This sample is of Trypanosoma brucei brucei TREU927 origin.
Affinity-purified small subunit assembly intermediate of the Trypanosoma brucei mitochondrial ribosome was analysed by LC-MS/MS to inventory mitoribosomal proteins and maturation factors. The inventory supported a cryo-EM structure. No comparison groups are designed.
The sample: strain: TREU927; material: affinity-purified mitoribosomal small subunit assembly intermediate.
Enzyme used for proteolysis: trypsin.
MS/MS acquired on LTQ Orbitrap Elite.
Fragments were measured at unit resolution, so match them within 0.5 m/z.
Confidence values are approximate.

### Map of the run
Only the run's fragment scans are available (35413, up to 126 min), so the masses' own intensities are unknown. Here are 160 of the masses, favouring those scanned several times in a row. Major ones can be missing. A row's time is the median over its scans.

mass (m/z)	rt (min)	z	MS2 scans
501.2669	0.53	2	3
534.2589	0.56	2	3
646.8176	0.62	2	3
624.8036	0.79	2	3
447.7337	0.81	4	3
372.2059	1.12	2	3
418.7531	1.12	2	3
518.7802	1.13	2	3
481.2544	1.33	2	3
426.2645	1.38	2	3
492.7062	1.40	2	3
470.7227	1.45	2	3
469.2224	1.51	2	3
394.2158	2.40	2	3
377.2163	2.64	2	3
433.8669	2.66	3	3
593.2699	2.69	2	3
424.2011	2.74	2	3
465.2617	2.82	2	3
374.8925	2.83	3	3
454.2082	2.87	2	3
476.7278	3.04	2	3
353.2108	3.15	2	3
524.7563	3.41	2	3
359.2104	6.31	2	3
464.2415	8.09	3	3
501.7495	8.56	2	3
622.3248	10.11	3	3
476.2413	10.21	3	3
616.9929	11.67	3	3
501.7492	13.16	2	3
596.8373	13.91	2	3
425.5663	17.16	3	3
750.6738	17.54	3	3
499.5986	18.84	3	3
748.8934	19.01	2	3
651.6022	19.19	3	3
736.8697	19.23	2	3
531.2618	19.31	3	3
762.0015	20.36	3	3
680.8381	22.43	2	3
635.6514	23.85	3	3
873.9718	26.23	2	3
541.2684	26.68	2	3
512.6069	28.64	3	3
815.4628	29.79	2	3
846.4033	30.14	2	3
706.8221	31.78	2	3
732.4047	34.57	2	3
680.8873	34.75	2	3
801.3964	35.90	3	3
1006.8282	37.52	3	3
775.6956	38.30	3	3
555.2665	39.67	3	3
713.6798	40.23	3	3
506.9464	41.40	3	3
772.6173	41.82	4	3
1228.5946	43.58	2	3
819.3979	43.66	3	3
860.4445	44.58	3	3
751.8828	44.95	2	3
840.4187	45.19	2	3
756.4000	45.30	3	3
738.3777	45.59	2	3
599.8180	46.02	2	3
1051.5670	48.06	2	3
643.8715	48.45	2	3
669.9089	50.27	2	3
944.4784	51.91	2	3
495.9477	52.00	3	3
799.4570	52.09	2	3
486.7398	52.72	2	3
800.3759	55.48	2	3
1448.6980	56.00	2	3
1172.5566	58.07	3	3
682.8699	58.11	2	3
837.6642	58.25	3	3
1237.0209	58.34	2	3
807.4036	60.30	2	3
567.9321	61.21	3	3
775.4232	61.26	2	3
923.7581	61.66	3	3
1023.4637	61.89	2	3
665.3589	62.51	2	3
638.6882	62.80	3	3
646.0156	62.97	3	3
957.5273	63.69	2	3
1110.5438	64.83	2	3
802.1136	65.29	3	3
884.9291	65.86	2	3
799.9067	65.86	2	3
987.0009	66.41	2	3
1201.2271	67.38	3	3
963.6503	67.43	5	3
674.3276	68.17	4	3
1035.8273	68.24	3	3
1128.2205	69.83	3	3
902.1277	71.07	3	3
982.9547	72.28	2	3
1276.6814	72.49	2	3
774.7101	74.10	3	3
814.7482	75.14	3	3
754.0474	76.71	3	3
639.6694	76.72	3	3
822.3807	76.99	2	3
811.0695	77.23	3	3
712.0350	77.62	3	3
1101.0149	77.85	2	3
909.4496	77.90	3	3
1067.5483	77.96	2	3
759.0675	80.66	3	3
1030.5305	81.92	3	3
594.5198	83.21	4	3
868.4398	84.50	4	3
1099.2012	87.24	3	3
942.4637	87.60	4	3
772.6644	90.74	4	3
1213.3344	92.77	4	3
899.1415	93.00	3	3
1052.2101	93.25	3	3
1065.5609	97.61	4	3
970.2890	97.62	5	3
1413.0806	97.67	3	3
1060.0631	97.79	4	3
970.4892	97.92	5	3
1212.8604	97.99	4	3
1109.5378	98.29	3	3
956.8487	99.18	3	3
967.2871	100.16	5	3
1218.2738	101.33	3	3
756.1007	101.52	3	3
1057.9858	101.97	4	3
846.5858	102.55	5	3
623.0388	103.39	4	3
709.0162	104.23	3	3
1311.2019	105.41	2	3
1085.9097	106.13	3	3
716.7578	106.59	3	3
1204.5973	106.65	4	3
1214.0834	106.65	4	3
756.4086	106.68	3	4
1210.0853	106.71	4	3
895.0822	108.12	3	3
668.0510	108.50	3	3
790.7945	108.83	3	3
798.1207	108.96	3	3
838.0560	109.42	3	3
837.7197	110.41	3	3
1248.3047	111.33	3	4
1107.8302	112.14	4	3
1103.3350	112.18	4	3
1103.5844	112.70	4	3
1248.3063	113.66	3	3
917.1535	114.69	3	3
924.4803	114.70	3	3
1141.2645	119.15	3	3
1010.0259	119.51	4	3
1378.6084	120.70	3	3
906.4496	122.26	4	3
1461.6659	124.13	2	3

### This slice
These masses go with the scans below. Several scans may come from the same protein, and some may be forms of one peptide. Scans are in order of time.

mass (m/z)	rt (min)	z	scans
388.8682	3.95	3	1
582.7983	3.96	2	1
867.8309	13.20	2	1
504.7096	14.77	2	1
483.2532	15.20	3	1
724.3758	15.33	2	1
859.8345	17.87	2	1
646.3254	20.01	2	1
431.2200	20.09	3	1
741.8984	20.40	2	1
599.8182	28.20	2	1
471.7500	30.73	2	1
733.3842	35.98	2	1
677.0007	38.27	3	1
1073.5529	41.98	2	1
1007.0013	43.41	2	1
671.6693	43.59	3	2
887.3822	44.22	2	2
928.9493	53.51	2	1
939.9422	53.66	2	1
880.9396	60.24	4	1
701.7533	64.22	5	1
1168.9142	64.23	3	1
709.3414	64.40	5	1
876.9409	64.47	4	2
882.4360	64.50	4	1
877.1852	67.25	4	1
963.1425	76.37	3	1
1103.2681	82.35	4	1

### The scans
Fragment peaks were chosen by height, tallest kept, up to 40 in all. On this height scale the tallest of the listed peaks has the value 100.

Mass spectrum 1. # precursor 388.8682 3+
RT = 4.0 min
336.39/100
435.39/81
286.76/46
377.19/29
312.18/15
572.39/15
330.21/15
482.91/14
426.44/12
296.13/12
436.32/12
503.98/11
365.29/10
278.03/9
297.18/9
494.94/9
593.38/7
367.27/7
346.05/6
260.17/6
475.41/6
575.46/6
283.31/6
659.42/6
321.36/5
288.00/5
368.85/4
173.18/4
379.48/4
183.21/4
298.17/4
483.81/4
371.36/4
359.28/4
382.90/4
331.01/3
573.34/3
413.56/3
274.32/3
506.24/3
Candidate: ASHPLSPYHR (99%)
Protein: Ribosomal protein L11, putative (30M24.135, Q586R9)
Peaks accounted for: 286.76 (y4++); 296.13 (b3); 312.18 (y2); 330.21 (y5++); 336.39 (y8+++); 365.29 (a4 or y9+++); 426.44 (y7-H2O++); 435.39 (y7++); 475.41 (y3); 494.94 (y8-H2O++); 503.98 (y8++); 572.39 (y4); 573.34 (y4 13C); 593.38 (b6); 659.42 (y5)

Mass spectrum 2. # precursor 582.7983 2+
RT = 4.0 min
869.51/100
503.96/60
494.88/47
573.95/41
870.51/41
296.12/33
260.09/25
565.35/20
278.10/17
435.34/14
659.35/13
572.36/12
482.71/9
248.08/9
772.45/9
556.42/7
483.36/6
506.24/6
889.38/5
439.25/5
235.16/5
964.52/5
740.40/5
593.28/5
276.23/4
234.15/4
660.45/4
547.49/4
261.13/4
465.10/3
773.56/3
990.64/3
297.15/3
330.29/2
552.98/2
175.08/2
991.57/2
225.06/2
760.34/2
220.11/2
Same neutral mass as scan 1, at another charge and at about the same time. The peaks in common include that scan's b3, b6, y4, y5, y5++, y7++ and y8++.
Candidate: ASHPLSPYHR (99%)
Protein: Ribosomal protein L11, putative (30M24.135, Q586R9)
Peaks accounted for: 175.08 (y1); 278.10 (b3-H2O); 296.12 (b3); 330.29 (y5++); 435.34 (y7++); 494.88 (y8-H2O++); 503.96 (y8++); 506.24 (b5); 547.49 (y9++); 565.35 (a6); 572.36 (y4); 573.95 (p-H2O++); 593.28 (b6); 659.35 (y5); 660.45 (y5 13C); 772.45 (y6); 773.56 (y6 13C); 869.51 (y7); 870.51 (y7 13C); 990.64 (b9)

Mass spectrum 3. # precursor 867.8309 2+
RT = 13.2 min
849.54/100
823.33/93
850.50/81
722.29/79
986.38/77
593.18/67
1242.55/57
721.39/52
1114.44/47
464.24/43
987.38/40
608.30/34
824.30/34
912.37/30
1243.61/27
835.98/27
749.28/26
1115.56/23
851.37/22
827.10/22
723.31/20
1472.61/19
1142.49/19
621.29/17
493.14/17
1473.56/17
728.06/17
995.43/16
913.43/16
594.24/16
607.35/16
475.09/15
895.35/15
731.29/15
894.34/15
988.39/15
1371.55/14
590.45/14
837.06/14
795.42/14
Candidate: DM[Oxidation]TEQQYTEEC[Carbamidomethyl]ER (99%)
Protein: Ribosomal protein L11, putative (30M24.135, Q586R9)
Peaks accounted for: 464.24 (y3); 475.09 (b4-H2O); 493.14 (b4); 593.18 (y4); 594.24 (y4 13C); 621.29 (b5); 722.29 (y5); 723.31 (y5 13C); 731.29 (b6-H2O); 749.28 (b6); 823.33 (y6); 824.30 (y6 13C); 894.34 (b7-H2O); 895.35 (b7-NH3); 912.37 (b7); 913.43 (b7 13C); 986.38 (y7); 987.38 (y7 13C); 995.43 (b8-H2O); 1114.44 (y8); 1115.56 (y8 13C); 1142.49 (b9); 1242.55 (y9); 1243.61 (y9 13C); 1371.55 (y10); 1472.61 (y11); 1473.56 (y11 13C)

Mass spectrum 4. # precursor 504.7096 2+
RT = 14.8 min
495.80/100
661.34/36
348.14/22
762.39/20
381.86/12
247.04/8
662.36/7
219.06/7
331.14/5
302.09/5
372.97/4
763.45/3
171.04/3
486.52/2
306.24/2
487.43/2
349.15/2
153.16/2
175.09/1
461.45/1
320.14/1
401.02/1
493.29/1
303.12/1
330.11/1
Candidate: DMTPEEMR (99%)
Protein: Ribosomal protein L11, putative (30M24.135, Q586R9)
Peaks accounted for: 219.06 (a2); 247.04 (b2); 306.24 (y2); 320.14 (a3); 330.11 (b3-H2O); 348.14 (b3); 381.86 (y6++); 495.80 (p-H2O++); 661.34 (y5); 662.36 (y5 13C); 762.39 (y6); 763.45 (y6 13C)

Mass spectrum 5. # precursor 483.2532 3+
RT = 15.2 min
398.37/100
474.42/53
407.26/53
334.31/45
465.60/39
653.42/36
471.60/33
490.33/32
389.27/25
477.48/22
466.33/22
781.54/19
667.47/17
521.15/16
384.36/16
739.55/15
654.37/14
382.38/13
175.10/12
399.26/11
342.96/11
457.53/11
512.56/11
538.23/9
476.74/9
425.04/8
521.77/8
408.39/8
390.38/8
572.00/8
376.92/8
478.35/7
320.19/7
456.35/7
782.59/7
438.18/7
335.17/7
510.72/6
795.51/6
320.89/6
Candidate: RIHMEQYTTLR (99%)
Protein: Ribosomal protein L11, putative (30M24.135, Q586R9)
Peaks accounted for: 175.10 (y1); 334.31 (b5++); 382.38 (y6-H2O++); 389.27 (y3); 390.38 (y3 13C); 398.37 (b6++); 407.26 (b3); 408.39 (b3 13C); 477.48 (p-H2O+++); 490.33 (y4); 538.23 (b4); 572.00 (b9-H2O++); 653.42 (y5); 654.37 (y5 13C); 667.47 (b5); 781.54 (y6); 782.59 (y6 13C); 795.51 (b6)

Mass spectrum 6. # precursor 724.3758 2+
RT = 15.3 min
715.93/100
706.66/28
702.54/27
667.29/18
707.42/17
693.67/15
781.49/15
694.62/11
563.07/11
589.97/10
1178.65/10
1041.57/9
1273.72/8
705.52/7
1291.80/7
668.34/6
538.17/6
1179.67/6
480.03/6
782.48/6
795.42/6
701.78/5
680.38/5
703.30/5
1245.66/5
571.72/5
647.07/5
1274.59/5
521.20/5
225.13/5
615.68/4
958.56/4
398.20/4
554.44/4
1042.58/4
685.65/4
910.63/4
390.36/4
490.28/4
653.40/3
Same neutral mass as scan 5, in a different charge state and at about the same time. Recurring here: that scan's b5, b6, y4, y5 and y6.
Candidate: RIHMEQYTTLR (99%)
Protein: Ribosomal protein L11, putative (30M24.135, Q586R9)
Peaks accounted for: 390.36 (b3-NH3); 490.28 (y4); 589.97 (y9++); 653.40 (y5); 667.29 (b5); 668.34 (b5 13C); 781.49 (y6); 782.48 (y6 13C); 795.42 (b6); 910.63 (y7); 958.56 (b7); 1041.57 (y8); 1178.65 (y9); 1179.67 (y9 13C); 1245.66 (a10); 1291.80 (y10)

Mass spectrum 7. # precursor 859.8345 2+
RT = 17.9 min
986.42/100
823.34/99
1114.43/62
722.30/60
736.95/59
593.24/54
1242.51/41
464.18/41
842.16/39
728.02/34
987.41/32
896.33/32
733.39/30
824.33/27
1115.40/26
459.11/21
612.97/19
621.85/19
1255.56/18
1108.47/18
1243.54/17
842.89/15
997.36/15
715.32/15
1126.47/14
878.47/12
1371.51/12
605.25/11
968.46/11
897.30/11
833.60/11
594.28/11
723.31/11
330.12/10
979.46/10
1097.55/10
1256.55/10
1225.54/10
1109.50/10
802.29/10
Against scan 3, this peptide measures about 15.99 Da lighter. Shared peaks include that scan's y3, y4, y5, y6, y7, y8, y9 and y10. Moved by the same mass: scan 3's b5 to 605.25, b6 to 733.39, b7 to 896.33, b9 to 1126.47.
Candidate: DMTEQQYTEEC[Carbamidomethyl]ER (99%)
Protein: Ribosomal protein L11, putative (30M24.135, Q586R9)
Peaks accounted for: 330.12 (b3-H2O); 459.11 (b4-H2O); 464.18 (y3); 593.24 (y4); 594.28 (y4 13C); 605.25 (b5); 612.97 (y9-H2O++); 621.85 (y9++); 715.32 (b6-H2O); 722.30 (y5); 723.31 (y5 13C); 733.39 (b6); 736.95 (y11++); 802.29 (y12++); 823.34 (y6); 824.33 (y6 13C); 896.33 (b7); 897.30 (b7 13C); 968.46 (y7-H2O); 979.46 (b8-H2O); 986.42 (y7); 987.41 (y7 13C); 997.36 (b8); 1108.47 (b9-H2O); 1109.50 (b9-H2O 13C); 1114.43 (y8); 1115.40 (y8 13C); 1126.47 (b9); 1225.54 (y9-NH3); 1242.51 (y9); 1243.54 (y9 13C); 1255.56 (b10); 1256.55 (b10 13C); 1371.51 (y10)

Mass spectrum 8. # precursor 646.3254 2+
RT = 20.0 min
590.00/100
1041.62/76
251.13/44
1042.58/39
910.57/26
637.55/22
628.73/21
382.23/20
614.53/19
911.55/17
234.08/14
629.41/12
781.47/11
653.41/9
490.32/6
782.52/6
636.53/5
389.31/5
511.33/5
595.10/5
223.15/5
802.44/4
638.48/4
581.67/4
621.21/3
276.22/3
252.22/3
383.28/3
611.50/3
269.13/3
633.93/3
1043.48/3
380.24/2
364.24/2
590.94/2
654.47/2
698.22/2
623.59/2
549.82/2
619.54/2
Compared with scan 6, this peptide measures about 156.10 Da lighter. Shared peaks include that scan's y4, y5, y6, y7, y8 and y9++. Moved by the same mass: scan 6's b5 to 511.33 (b4 here), b7 to 802.44 (b6 here).
Candidate: IHMEQYTTLR (99%)
Protein: Ribosomal protein L11, putative (30M24.135, Q586R9)
Peaks accounted for: 223.15 (a2); 251.13 (b2); 364.24 (b3-H2O); 382.23 (b3); 383.28 (b3 13C); 389.31 (y3); 490.32 (y4); 511.33 (b4); 590.00 (y9++); 637.55 (p-H2O++); 653.41 (y5); 654.47 (y5 13C); 781.47 (y6); 782.52 (y6 13C); 802.44 (b6); 910.57 (y7); 911.55 (y7 13C); 1041.62 (y8); 1042.58 (y8 13C)

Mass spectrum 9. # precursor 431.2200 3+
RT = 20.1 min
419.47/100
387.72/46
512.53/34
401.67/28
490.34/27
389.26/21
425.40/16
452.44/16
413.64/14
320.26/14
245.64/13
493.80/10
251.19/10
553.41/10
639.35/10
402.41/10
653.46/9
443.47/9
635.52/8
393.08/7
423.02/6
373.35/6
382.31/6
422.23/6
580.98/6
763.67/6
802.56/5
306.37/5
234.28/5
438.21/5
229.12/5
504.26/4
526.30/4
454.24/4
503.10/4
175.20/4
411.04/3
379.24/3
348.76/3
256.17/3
The same neutral mass as scan 8, at another charge and at about the same time. The peaks in common include scan 8's b2, y3, y4 and y5.
Candidate: IHMEQYTTLR (99%)
Protein: Ribosomal protein L11, putative (30M24.135, Q586R9)
Peaks accounted for: 175.20 (y1); 245.64 (y4++); 251.19 (b2); 256.17 (b4++); 320.26 (b5++); 387.72 (y9-H2O+++); 389.26 (y3); 401.67 (b6++); 425.40 (p-H2O+++); 443.47 (b7-H2O++); 452.44 (b7++); 490.34 (y4); 493.80 (b8-H2O++); 512.53 (y8-H2O++); 639.35 (b5); 653.46 (y5)

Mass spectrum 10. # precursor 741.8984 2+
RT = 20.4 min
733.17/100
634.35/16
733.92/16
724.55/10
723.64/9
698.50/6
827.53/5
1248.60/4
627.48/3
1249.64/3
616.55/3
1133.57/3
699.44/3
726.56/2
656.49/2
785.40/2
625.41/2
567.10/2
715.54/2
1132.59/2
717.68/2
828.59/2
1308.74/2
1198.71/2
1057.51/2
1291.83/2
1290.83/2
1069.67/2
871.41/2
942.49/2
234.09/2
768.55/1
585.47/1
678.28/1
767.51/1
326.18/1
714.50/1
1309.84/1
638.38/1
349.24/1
Candidate: QRELEEAPLIER (99%)
Protein: Ribosomal protein L11, putative (30M24.135, Q586R9)
Peaks accounted for: 627.48 (y5); 638.38 (b5-H2O); 656.49 (b5); 698.50 (y6); 699.44 (y6 13C); 733.17 (p-H2O++); 785.40 (b6); 827.53 (y7); 828.59 (y7 13C); 1308.74 (b11); 1309.84 (b11 13C)

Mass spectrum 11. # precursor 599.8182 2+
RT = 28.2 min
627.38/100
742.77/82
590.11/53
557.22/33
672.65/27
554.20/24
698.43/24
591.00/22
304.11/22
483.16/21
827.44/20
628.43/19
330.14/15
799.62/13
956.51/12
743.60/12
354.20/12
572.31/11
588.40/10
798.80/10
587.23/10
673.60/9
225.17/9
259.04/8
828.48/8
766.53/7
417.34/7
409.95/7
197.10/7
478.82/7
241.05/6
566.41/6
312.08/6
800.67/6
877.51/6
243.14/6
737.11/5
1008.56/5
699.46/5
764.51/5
Compared with scan 10, the neutral mass is about 284.16 Da lighter. Recurring here: that scan's y5, y6 and y7.
Candidate: ELEEAPLIER (99%)
Protein: Ribosomal protein L11, putative (30M24.135, Q586R9)
Peaks accounted for: 225.17 (b2-H2O); 243.14 (b2); 304.11 (y2); 354.20 (b3-H2O); 417.34 (y3); 478.82 (y8++); 483.16 (b4-H2O); 554.20 (b5-H2O); 572.31 (b5); 627.38 (y5); 628.43 (y5 13C); 698.43 (y6); 699.46 (y6 13C); 764.51 (b7-H2O); 827.44 (y7); 828.48 (y7 13C); 877.51 (b8-H2O); 956.51 (y8)

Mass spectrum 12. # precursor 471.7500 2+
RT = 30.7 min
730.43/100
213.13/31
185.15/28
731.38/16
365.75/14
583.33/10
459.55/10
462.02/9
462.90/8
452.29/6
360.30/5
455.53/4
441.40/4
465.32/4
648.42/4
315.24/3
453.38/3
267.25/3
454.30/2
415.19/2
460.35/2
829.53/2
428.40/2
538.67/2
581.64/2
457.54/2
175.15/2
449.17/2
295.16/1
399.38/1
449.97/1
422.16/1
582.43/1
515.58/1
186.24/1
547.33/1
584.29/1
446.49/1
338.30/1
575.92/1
Candidate: IVFMNYR (90%)
Protein: Ribosomal protein L11, putative (30M24.135, Q586R9)
Peaks accounted for: 175.15 (y1); 185.15 (a2); 213.13 (b2); 360.30 (b3); 365.75 (y5++); 415.19 (y6++); 452.29 (y3); 583.33 (y4); 584.29 (y4 13C); 730.43 (y5); 731.38 (y5 13C); 829.53 (y6)

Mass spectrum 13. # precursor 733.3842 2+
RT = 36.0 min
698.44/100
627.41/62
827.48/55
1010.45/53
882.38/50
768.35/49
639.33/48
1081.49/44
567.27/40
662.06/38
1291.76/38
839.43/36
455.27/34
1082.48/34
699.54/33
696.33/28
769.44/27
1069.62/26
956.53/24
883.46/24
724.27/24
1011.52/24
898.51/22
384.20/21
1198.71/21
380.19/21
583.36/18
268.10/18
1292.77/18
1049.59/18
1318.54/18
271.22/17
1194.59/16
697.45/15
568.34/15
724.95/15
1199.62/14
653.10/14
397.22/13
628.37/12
Against scan 10, the neutral mass is about 17.03 Da lighter. Recurring here: scan 10's y5, y6 and y7. Moved by the same mass: that scan's b5 to 639.33, b6 to 768.35, b11 to 1291.76.
Candidate: [Gln->pyro-Glu]-QRELEEAPLIER (99%)
Protein: Ribosomal protein L11, putative (30M24.135, Q586R9)
Peaks accounted for: 268.10 (b2); 380.19 (b3-NH3); 397.22 (b3); 627.41 (y5); 628.37 (y5 13C); 639.33 (b5); 698.44 (y6); 699.54 (y6 13C); 724.27 (p-H2O++); 768.35 (b6); 769.44 (b6 13C); 827.48 (y7); 839.43 (b7); 956.53 (y8); 1049.59 (b9); 1069.62 (y9); 1198.71 (y10); 1199.62 (y10 13C); 1291.76 (b11); 1292.77 (b11 13C)

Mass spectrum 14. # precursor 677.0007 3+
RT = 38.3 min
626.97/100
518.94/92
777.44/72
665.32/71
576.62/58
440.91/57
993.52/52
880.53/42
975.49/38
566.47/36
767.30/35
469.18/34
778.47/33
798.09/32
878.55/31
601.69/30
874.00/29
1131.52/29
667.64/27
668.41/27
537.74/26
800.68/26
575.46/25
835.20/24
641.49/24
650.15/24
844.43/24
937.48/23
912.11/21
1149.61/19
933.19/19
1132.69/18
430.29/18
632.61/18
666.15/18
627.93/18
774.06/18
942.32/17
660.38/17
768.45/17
Candidate: RM[Oxidation]GVC[Carbamidomethyl]FIGVDTPYSSPVK (99%)
Protein: Ribosomal protein L11, putative (30M24.135, Q586R9)
Peaks accounted for: 430.29 (y4); 440.91 (b7++); 469.18 (b8++); 518.94 (b9++); 575.46 (y11++); 576.62 (b10++); 626.97 (b11++); 767.30 (b6); 768.45 (b6 13C); 777.44 (y7); 778.47 (y7 13C); 800.68 (b14++); 835.20 (y15++ or b15-H2O++); 878.55 (y8); 880.53 (b7); 933.19 (b17-H2O++); 937.48 (b8); 942.32 (b17++); 993.52 (y9); 1149.61 (y11)

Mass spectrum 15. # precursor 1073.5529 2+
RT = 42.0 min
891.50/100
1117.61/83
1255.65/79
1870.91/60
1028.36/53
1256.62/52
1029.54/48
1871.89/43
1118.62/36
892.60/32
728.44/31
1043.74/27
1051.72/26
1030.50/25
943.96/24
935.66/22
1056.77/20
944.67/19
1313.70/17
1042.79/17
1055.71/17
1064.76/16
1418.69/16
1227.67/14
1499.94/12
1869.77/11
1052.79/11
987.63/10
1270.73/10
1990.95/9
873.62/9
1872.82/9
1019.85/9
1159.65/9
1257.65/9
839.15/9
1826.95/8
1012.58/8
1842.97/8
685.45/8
Candidate: MKPLC[Carbamidomethyl]WGRPEYPLLETR (90%)
Protein: Ribosomal protein L11, putative (30M24.135, Q586R9)
Peaks accounted for: 728.44 (y6); 839.15 (y13++); 873.62 (b7 or y7-H2O); 891.50 (y7); 892.60 (y7 13C); 943.96 (y15++); 1012.58 (b8-NH3); 1064.76 (p-H2O++); 1117.61 (y9); 1118.62 (y9 13C); 1227.67 (a10); 1255.65 (b10); 1256.62 (b10 13C); 1313.70 (y11-NH3); 1418.69 (b11); 1842.97 (a15); 1870.91 (b15); 1871.89 (b15 13C)

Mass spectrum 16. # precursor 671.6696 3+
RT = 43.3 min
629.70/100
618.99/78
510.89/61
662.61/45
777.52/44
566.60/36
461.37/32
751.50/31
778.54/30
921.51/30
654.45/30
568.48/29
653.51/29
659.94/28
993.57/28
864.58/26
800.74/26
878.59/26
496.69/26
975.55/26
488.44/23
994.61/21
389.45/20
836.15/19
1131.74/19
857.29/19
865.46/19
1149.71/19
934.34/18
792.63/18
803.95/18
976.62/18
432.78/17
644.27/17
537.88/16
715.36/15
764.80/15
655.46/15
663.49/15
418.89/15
Compared with scan 14, the neutral mass is about 15.99 Da lighter. Shared peaks include that scan's y7, y8, y9 and y11. Moved by the same mass, divided by the ion's charge: that scan's b6 to 751.50, b7 to 864.58, b7++ to 432.78, b8 to 921.51, b8++ to 461.37.
Candidate: RMGVC[Carbamidomethyl]FIGVDTPYSSPVK (99%)
Protein: Ribosomal protein L11, putative (30M24.135, Q586R9)
Peaks accounted for: 389.45 (y7++); 432.78 (b7++); 461.37 (b8++); 488.44 (y9-H2O++); 510.89 (b9++); 537.88 (y10-H2O++); 568.48 (b10++); 618.99 (b11++); 751.50 (b6); 777.52 (y7); 792.63 (b14++); 836.15 (b15++); 864.58 (b7); 878.59 (y8); 921.51 (b8); 934.34 (b17++); 975.55 (y9-H2O); 976.62 (y9-H2O 13C); 993.57 (y9); 994.61 (y9 13C); 1149.71 (y11)

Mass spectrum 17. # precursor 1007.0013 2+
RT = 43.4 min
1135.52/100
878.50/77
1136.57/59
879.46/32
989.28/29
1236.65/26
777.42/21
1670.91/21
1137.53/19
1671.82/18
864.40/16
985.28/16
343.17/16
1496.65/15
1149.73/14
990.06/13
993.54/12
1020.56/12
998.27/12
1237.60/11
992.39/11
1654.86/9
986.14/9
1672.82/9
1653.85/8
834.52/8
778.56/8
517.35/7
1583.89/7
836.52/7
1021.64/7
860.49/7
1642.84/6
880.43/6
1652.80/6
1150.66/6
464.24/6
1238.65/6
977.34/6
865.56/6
The same neutral mass as scan 16, at another charge and at about the same time. Shared peaks include scan 16's b7, y7, y8, y9 and y11.
Candidate: RMGVC[Carbamidomethyl]FIGVDTPYSSPVK (90%)
Protein: Ribosomal protein L11, putative (30M24.135, Q586R9)
Peaks accounted for: 343.17 (y3); 517.35 (y5); 777.42 (y7); 778.56 (y7 13C); 836.52 (a7); 860.49 (y8-H2O); 864.40 (b7); 865.56 (b7 13C); 878.50 (y8); 879.46 (y8 13C); 993.54 (y9); 998.27 (p-H2O++); 1020.56 (b9); 1021.64 (b9 13C); 1135.52 (b10); 1136.57 (b10 13C); 1149.73 (y11); 1150.66 (y11 13C); 1236.65 (b11); 1237.60 (b11 13C); 1496.65 (b13); 1583.89 (b14); 1642.84 (a15); 1652.80 (b15-H2O); 1653.85 (b15-NH3); 1654.86 (b15-NH3 13C); 1670.91 (b15); 1671.82 (b15 13C)

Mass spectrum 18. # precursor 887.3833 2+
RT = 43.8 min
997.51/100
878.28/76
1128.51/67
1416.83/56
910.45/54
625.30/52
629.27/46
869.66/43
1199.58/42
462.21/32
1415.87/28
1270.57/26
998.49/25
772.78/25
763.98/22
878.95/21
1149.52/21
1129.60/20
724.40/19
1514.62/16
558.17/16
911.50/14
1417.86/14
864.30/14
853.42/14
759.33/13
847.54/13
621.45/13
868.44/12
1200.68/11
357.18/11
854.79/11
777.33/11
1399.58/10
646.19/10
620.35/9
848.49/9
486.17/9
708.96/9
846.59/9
Candidate: QMDEAAMSGEVYWTR (99%)
Protein: Ribosomal protein L11, putative (30M24.135, Q586R9)
Peaks accounted for: 357.18 (b3-H2O); 462.21 (y3); 486.17 (b4-H2O); 558.17 (b5-NH3); 625.30 (y4); 629.27 (b6-NH3); 646.19 (b6); 724.40 (y5); 759.33 (b7-H2O); 777.33 (b7); 853.42 (y6); 864.30 (b8); 878.28 (p-H2O++); 910.45 (y7); 911.50 (y7 13C); 997.51 (y8); 998.49 (y8 13C); 1128.51 (y9); 1129.60 (y9 13C); 1149.52 (b11); 1199.58 (y10); 1200.68 (y10 13C); 1270.57 (y11); 1399.58 (y12); 1514.62 (y13)

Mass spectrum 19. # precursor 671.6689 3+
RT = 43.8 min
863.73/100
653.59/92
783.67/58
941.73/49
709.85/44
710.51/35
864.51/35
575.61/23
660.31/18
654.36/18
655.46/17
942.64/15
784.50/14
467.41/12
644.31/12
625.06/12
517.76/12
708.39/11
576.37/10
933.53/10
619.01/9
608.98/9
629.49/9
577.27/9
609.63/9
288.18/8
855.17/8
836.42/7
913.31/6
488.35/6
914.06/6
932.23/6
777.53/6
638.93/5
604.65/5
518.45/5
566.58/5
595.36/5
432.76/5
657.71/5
Candidate: unknown

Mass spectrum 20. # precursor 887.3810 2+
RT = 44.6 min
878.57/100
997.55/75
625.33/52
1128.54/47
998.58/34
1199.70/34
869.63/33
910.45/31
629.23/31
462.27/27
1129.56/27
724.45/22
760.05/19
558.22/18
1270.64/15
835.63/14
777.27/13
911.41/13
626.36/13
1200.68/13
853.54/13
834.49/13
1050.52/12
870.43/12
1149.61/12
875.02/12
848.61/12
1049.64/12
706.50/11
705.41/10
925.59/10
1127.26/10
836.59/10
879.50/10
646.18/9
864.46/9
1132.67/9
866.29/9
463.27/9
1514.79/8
Same precursor as scan 18. The peaks in common include that scan's y5, y6, y7, y8, y9, y10, y11 and y13.
Candidate: QMDEAAMSGEVYWTR (99%)
Protein: Ribosomal protein L11, putative (30M24.135, Q586R9)
Peaks accounted for: 462.27 (y3); 463.27 (y3 13C); 558.22 (b5-NH3); 625.33 (y4); 626.36 (y4 13C); 629.23 (b6-NH3); 646.18 (b6); 706.50 (y5-H2O); 724.45 (y5); 777.27 (b7); 853.54 (y6); 864.46 (b8); 878.57 (p-H2O++); 910.45 (y7); 911.41 (y7 13C); 997.55 (y8); 998.58 (y8 13C); 1050.52 (b10); 1128.54 (y9); 1129.56 (y9 13C); 1149.61 (b11); 1199.70 (y10); 1200.68 (y10 13C); 1270.64 (y11); 1514.79 (y13)

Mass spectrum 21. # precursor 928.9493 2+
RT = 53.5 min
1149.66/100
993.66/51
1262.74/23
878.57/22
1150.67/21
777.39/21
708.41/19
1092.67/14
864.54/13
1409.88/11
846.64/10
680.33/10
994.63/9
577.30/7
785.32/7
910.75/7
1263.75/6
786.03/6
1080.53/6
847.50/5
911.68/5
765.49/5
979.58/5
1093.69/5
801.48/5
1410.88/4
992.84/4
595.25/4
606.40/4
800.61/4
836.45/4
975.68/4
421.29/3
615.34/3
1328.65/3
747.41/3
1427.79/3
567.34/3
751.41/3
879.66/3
Compared with scan 16, the neutral mass is about 156.10 Da lighter. Shared peaks include scan 16's y7, y8, y9 and y11. Moved by the same mass: scan 16's b6 to 595.25 (b5 here), b7 to 708.41 (b6 here), b8 to 765.49 (b7 here).
Candidate: MGVC[Carbamidomethyl]FIGVDTPYSSPVK (99%)
Protein: Ribosomal protein L11, putative (30M24.135, Q586R9)
Peaks accounted for: 567.34 (a5); 577.30 (b5-H2O); 595.25 (b5); 680.33 (y6 or a6); 708.41 (b6); 747.41 (b7-H2O); 765.49 (b7); 777.39 (y7); 836.45 (a8); 846.64 (b8-H2O); 864.54 (b8); 878.57 (y8); 879.66 (y8 13C); 975.68 (y9-H2O); 979.58 (b9); 993.66 (y9); 994.63 (y9 13C); 1080.53 (b10); 1092.67 (y10); 1093.69 (y10 13C); 1149.66 (y11); 1150.67 (y11 13C); 1262.74 (y12); 1263.75 (y12 13C); 1409.88 (y13); 1410.88 (y13 13C); 1427.79 (b13)

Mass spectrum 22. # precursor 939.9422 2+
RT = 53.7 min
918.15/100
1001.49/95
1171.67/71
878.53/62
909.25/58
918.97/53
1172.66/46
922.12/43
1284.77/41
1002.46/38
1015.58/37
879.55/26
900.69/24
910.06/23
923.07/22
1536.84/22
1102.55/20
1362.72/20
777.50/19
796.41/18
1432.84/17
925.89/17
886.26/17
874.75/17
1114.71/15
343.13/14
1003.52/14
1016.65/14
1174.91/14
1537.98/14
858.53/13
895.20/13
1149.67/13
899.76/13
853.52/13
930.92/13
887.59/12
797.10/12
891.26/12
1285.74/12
Relative to scan 21, this peptide measures about 21.99 Da heavier. The peaks in common include scan 21's y7 and y8. Moved by the same mass: scan 21's b9 to 1001.49, b10 to 1102.55, y9 to 1015.58, y10 to 1114.71, y11 to 1171.67.
Candidate: MGVC[Carbamidomethyl]FIGVDTPYSSPVK and a sodium ion in place of a proton (+21.982 Da), position not fixed by the fragments (90%)
Protein: Ribosomal protein L11, putative (30M24.135, Q586R9)
Peaks accounted for: 777.50 (y7); 796.41 (y14++); 874.75 (y16++); 878.53 (y8); 879.55 (y8 13C); 930.92 (p-H2O++); 1001.49 (b9); 1002.46 (b9 13C); 1015.58 (y9); 1016.65 (y9 13C); 1102.55 (b10); 1114.71 (y10); 1171.67 (y11); 1172.66 (y11 13C); 1284.77 (y12); 1285.74 (y12 13C); 1362.72 (b12); 1536.84 (b14); 1537.98 (b14 13C)

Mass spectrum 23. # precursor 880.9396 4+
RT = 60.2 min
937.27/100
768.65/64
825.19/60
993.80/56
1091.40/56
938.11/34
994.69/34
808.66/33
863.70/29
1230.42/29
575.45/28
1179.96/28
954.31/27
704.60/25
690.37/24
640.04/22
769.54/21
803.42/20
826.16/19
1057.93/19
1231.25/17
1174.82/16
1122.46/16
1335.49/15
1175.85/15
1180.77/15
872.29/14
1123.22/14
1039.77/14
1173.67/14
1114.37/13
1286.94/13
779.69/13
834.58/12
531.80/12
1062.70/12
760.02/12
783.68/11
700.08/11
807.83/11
Candidate: LHRPNM[Oxidation]SPLTDEQIEEGLRDPC[Carbamidomethyl]LLDTLWR (98%)
Protein: Ribosomal protein L11, putative (30M24.135, Q586R9)
Peaks accounted for: 531.80 (b9++); 575.45 (y4); 640.04 (b11++); 690.37 (y5); 704.60 (b12++); 768.65 (b13++); 779.69 (y12++); 783.68 (b20+++); 803.42 (y6); 825.19 (b14++); 872.29 (y14++); 937.27 (y15++); 954.31 (b16++); 993.80 (y16++); 1057.93 (y17++); 1062.70 (b9); 1122.46 (y18++); 1173.67 (y9); 1174.82 (b20++); 1179.96 (y19++); 1230.42 (y20++); 1286.94 (y21++); 1335.49 (y22++)

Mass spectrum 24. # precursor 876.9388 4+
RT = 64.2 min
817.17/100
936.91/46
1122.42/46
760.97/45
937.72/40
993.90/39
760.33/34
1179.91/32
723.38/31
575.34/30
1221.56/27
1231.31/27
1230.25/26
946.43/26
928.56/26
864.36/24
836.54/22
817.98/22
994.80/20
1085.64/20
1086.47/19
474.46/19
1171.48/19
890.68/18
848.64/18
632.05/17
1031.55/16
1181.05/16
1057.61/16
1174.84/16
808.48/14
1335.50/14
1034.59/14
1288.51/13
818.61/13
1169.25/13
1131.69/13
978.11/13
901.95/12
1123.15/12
Compared with scan 23, the neutral mass is about 16.00 Da lighter. The peaks in common include scan 23's y4, y15++, y16++, y17++, y18++, y19++, y20++ and y22++. Shifted by that mass, divided by the ion's charge: scan 23's b11++ to 632.05, b13++ to 760.33, b14++ to 817.17, b16++ to 946.43.
Candidate: LHRPNMSPLTDEQIEEGLRDPC[Carbamidomethyl]LLDTLWR (90%)
Protein: Ribosomal protein L11, putative (30M24.135, Q586R9)
Peaks accounted for: 474.46 (y3); 575.34 (y4); 632.05 (b11++); 760.33 (b13++); 817.17 (b14++); 818.61 (b7-H2O); 836.54 (b7); 890.68 (y22+++); 936.91 (y15++); 946.43 (b16++); 993.90 (y16++); 1057.61 (y17++); 1122.42 (y18++); 1131.69 (y28+++); 1179.91 (y19++); 1230.25 (y20++); 1288.51 (y10); 1335.50 (y22++)

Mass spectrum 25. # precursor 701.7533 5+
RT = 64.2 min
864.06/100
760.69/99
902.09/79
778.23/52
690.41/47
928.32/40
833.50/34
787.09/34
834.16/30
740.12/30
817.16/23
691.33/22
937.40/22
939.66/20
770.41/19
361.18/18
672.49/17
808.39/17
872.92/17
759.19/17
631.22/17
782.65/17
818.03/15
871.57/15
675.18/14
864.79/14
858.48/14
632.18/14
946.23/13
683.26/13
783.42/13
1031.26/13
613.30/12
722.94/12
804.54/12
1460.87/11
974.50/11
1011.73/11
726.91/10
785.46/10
The same neutral mass as scan 24, at another charge and at about the same time. Shared peaks include that scan's b13++, b14++ and b16++.
Candidate: LHRPNMSPLTDEQIEEGLRDPC[Carbamidomethyl]LLDTLWR (99%)
Protein: Ribosomal protein L11, putative (30M24.135, Q586R9)
Peaks accounted for: 361.18 (y2); 631.22 (b16+++); 672.49 (y5-H2O); 690.41 (y5); 691.33 (y5 13C); 722.94 (y11++); 760.69 (b13++); 778.23 (b20+++); 785.46 (y6-H2O); 787.09 (y19+++); 817.16 (b14++); 864.06 (b22+++); 946.23 (b16++); 974.50 (b17++); 1031.26 (b18++)

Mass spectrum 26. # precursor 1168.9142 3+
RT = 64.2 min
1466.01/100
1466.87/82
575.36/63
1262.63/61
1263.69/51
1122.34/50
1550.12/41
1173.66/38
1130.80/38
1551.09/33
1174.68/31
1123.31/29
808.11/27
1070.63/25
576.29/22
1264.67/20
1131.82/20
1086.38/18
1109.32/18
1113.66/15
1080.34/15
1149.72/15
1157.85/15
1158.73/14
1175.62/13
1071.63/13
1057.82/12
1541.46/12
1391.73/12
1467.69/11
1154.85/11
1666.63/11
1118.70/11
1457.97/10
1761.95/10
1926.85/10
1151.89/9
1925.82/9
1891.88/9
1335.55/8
Same neutral mass as scan 24, in a different charge state and at about the same time. Shared peaks include that scan's y4, y17++, y18++ and y22++.
Candidate: LHRPNMSPLTDEQIEEGLRDPC[Carbamidomethyl]LLDTLWR (90%)
Protein: Ribosomal protein L11, putative (30M24.135, Q586R9)
Peaks accounted for: 575.36 (y4); 576.29 (y4 13C); 808.11 (y13++ or b14-H2O++); 1057.82 (y17++); 1109.32 (b19++); 1122.34 (y18++); 1157.85 (b20-H2O++); 1173.66 (y9); 1174.68 (y9 13C); 1262.63 (b11); 1263.69 (b11 13C); 1335.55 (y22++); 1391.73 (b12); 1466.01 (b25++); 1550.12 (y26++); 1761.95 (b15)

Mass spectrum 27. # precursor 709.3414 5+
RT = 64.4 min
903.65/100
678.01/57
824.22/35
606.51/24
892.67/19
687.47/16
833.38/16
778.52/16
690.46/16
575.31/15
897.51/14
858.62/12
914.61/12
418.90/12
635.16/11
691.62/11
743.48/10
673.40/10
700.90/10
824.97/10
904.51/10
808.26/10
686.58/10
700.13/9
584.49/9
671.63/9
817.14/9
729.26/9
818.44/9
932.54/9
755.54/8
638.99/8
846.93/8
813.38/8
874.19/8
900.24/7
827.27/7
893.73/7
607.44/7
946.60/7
Candidate: unknown

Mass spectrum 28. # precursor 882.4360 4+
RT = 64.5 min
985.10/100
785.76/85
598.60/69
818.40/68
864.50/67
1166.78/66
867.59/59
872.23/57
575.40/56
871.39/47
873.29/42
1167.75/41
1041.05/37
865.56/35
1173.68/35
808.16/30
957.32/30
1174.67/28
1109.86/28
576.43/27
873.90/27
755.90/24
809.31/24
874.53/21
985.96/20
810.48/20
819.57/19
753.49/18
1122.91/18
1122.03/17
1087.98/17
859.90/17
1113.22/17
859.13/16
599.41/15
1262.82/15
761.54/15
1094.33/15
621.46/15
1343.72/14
Candidate: LHRPNMSPLTDEQIEEGLRDPC[Carbamidomethyl]LLDTLWR + a sodium ion in place of a proton (+21.982 Da) (site open) (40%)
Protein: Ribosomal protein L11, putative (30M24.135, Q586R9), if the peptide is right
Peaks accounted for: 575.40 (y4); 576.43 (y4 13C); 785.76 (b20+++); 808.16 (y13++); 871.39 (b22+++); 872.23 (y14++); 957.32 (b16++); 1041.05 (y26+++); 1113.22 (y18-H2O++); 1122.03 (y18++); 1173.68 (y9); 1174.67 (y9 13C)

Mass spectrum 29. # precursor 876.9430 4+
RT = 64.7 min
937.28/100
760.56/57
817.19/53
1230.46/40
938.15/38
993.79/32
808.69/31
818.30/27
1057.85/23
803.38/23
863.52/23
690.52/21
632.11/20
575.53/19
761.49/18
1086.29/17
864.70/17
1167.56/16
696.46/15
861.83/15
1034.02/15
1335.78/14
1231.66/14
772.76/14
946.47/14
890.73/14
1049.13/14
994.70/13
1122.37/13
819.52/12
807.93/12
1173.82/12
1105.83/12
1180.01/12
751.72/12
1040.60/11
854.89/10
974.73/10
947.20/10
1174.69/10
The same neutral mass as scan 25, in a different charge state. Recurring here: scan 25's b13++, b14++, b17++ and y5.
Candidate: LHRPNMSPLTDEQIEEGLRDPC[Carbamidomethyl]LLDTLWR (99%)
Protein: Ribosomal protein L11, putative (30M24.135, Q586R9)
Peaks accounted for: 575.53 (y4); 632.11 (b11++); 690.52 (y5); 696.46 (b12++); 760.56 (b13++); 803.38 (y6); 817.19 (b14++); 890.73 (y22+++); 937.28 (y15++); 974.73 (b17++); 993.79 (y16++); 1057.85 (y17++); 1122.37 (y18++); 1173.82 (y9); 1174.69 (y9 13C); 1180.01 (y19++); 1230.46 (y20++)

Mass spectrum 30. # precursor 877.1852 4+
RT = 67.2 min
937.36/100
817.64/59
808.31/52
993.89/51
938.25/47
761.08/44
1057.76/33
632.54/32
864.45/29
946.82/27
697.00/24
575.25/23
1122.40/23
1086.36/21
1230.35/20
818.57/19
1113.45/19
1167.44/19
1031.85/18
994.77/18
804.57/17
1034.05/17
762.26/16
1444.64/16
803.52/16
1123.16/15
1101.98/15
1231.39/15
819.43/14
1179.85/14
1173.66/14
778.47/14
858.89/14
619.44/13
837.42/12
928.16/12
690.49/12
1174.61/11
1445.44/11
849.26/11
Against scan 29, this peptide measures about 0.97 Da heavier. Shared peaks include scan 29's y5, y6, y9, y16++, y17++, y18++, y19++ and y20++.
Candidate: LHRPN[Deamidated]MSPLTDEQIEEGLRDPC[Carbamidomethyl]LLDTLWR (65%); else LHR[Deamidated]PNMSPLTDEQIEEGLRDPC[Carbamidomethyl]LLDTLWR (20%)
Protein: Ribosomal protein L11, putative (30M24.135, Q586R9)
Peaks accounted for (top candidate): 575.25 (y4); 632.54 (b11++); 690.49 (y5); 697.00 (b12++); 761.08 (b13++); 778.47 (b20+++); 803.52 (y6); 808.31 (b14-H2O++ or y13++); 817.64 (b14++); 837.42 (b7); 937.36 (y15++ or b16-H2O++); 946.82 (b16++); 993.89 (y16++); 1031.85 (b18++); 1034.05 (y26+++); 1057.76 (y17++); 1122.40 (y18++); 1167.44 (b20++); 1173.66 (y9); 1174.61 (y9 13C); 1179.85 (y19++); 1230.35 (y20++); 1444.64 (y11)

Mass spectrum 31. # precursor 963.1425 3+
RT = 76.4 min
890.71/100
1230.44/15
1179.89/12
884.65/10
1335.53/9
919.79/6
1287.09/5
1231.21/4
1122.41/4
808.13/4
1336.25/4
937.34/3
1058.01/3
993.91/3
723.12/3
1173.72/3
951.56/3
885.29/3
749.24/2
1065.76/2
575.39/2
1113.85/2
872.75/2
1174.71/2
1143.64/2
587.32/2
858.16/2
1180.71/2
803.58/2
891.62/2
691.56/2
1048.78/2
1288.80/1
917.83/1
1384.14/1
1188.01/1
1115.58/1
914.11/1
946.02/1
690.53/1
Compared with scan 26, this peptide measures about 617.32 Da lighter. Shared peaks include that scan's y4, y9, y17++, y18++ and y22++.
Candidate: MSPLTDEQIEEGLRDPC[Carbamidomethyl]LLDTLWR (99%)
Protein: Ribosomal protein L11, putative (30M24.135, Q586R9)
Peaks accounted for: 575.39 (y4); 808.13 (y13++); 884.65 (y22-H2O+++); 885.29 (b8-NH3); 890.71 (y22+++); 919.79 (y23+++); 937.34 (y15++); 993.91 (y16++); 1058.01 (y17++); 1122.41 (y18++); 1173.72 (y9); 1174.71 (y9 13C); 1179.89 (y19++); 1230.44 (y20++); 1287.09 (y21++); 1335.53 (y22++)

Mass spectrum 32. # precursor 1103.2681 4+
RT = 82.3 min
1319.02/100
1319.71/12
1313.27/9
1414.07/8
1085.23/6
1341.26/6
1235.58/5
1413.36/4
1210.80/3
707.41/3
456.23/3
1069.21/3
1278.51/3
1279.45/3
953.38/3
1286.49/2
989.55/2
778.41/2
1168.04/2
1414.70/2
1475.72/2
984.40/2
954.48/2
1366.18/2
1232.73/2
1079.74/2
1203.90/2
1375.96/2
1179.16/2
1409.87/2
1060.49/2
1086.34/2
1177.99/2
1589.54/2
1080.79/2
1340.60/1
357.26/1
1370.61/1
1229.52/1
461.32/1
Candidate: not identified

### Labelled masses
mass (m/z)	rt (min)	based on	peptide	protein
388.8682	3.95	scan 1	ASHPLSPYHR	30M24.135
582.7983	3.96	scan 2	ASHPLSPYHR	30M24.135
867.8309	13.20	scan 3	DM[Oxidation]TEQQYTEEC[Carbamidomethyl]ER	30M24.135
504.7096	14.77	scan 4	DMTPEEMR	30M24.135
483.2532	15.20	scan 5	RIHMEQYTTLR	30M24.135
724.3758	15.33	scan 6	RIHMEQYTTLR	30M24.135
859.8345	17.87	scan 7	DMTEQQYTEEC[Carbamidomethyl]ER	30M24.135
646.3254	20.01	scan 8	IHMEQYTTLR	30M24.135
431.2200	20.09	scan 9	IHMEQYTTLR	30M24.135
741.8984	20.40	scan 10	QRELEEAPLIER	30M24.135
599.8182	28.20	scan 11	ELEEAPLIER	30M24.135
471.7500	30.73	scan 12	IVFMNYR	30M24.135
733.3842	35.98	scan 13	[Gln->pyro-Glu]-QRELEEAPLIER	30M24.135
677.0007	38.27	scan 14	RM[Oxidation]GVC[Carbamidomethyl]FIGVDTPYSSPVK	30M24.135
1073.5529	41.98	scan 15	MKPLC[Carbamidomethyl]WGRPEYPLLETR	30M24.135
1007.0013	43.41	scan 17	RMGVC[Carbamidomethyl]FIGVDTPYSSPVK	30M24.135
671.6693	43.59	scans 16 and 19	RMGVC[Carbamidomethyl]FIGVDTPYSSPVK	30M24.135
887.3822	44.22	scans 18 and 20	QMDEAAMSGEVYWTR	30M24.135
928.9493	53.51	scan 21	MGVC[Carbamidomethyl]FIGVDTPYSSPVK	30M24.135
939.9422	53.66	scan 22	MGVC[Carbamidomethyl]FIGVDTPYSSPVK with a sodium ion in place of a proton (+21.982 Da) (unlocalised)	30M24.135
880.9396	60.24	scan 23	LHRPNM[Oxidation]SPLTDEQIEEGLRDPC[Carbamidomethyl]LLDTLWR	30M24.135
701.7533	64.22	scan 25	LHRPNMSPLTDEQIEEGLRDPC[Carbamidomethyl]LLDTLWR	30M24.135
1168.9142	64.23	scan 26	LHRPNMSPLTDEQIEEGLRDPC[Carbamidomethyl]LLDTLWR	30M24.135
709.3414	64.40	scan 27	unassigned	-
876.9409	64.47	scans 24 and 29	LHRPNMSPLTDEQIEEGLRDPC[Carbamidomethyl]LLDTLWR	30M24.135
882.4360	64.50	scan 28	LHRPNMSPLTDEQIEEGLRDPC[Carbamidomethyl]LLDTLWR with a sodium ion in place of a proton (+21.982 Da) (unlocalised) (only a guess)	30M24.135, if the peptide is right
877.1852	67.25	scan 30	LHRPN[Deamidated]MSPLTDEQIEEGLRDPC[Carbamidomethyl]LLDTLWR (site uncertain)	30M24.135
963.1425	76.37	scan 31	MSPLTDEQIEEGLRDPC[Carbamidomethyl]LLDTLWR	30M24.135
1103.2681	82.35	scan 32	unassigned	-

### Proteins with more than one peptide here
- Scans 1, 2, 3, 4, 5, 6, 7, 8, 9, 10, 11, 12, 13, 14, 15, 16, 17, 18, 20, 21, 22, 23, 24, 25, 26, 29, 30 and 31: 14 peptides of Ribosomal protein L11, putative (30M24.135, Q586R9). These scans cover residues 160-176, 186-216, 219-280, 300-314 and 323-337 of its 342 residues. Scan 28 may belong here too.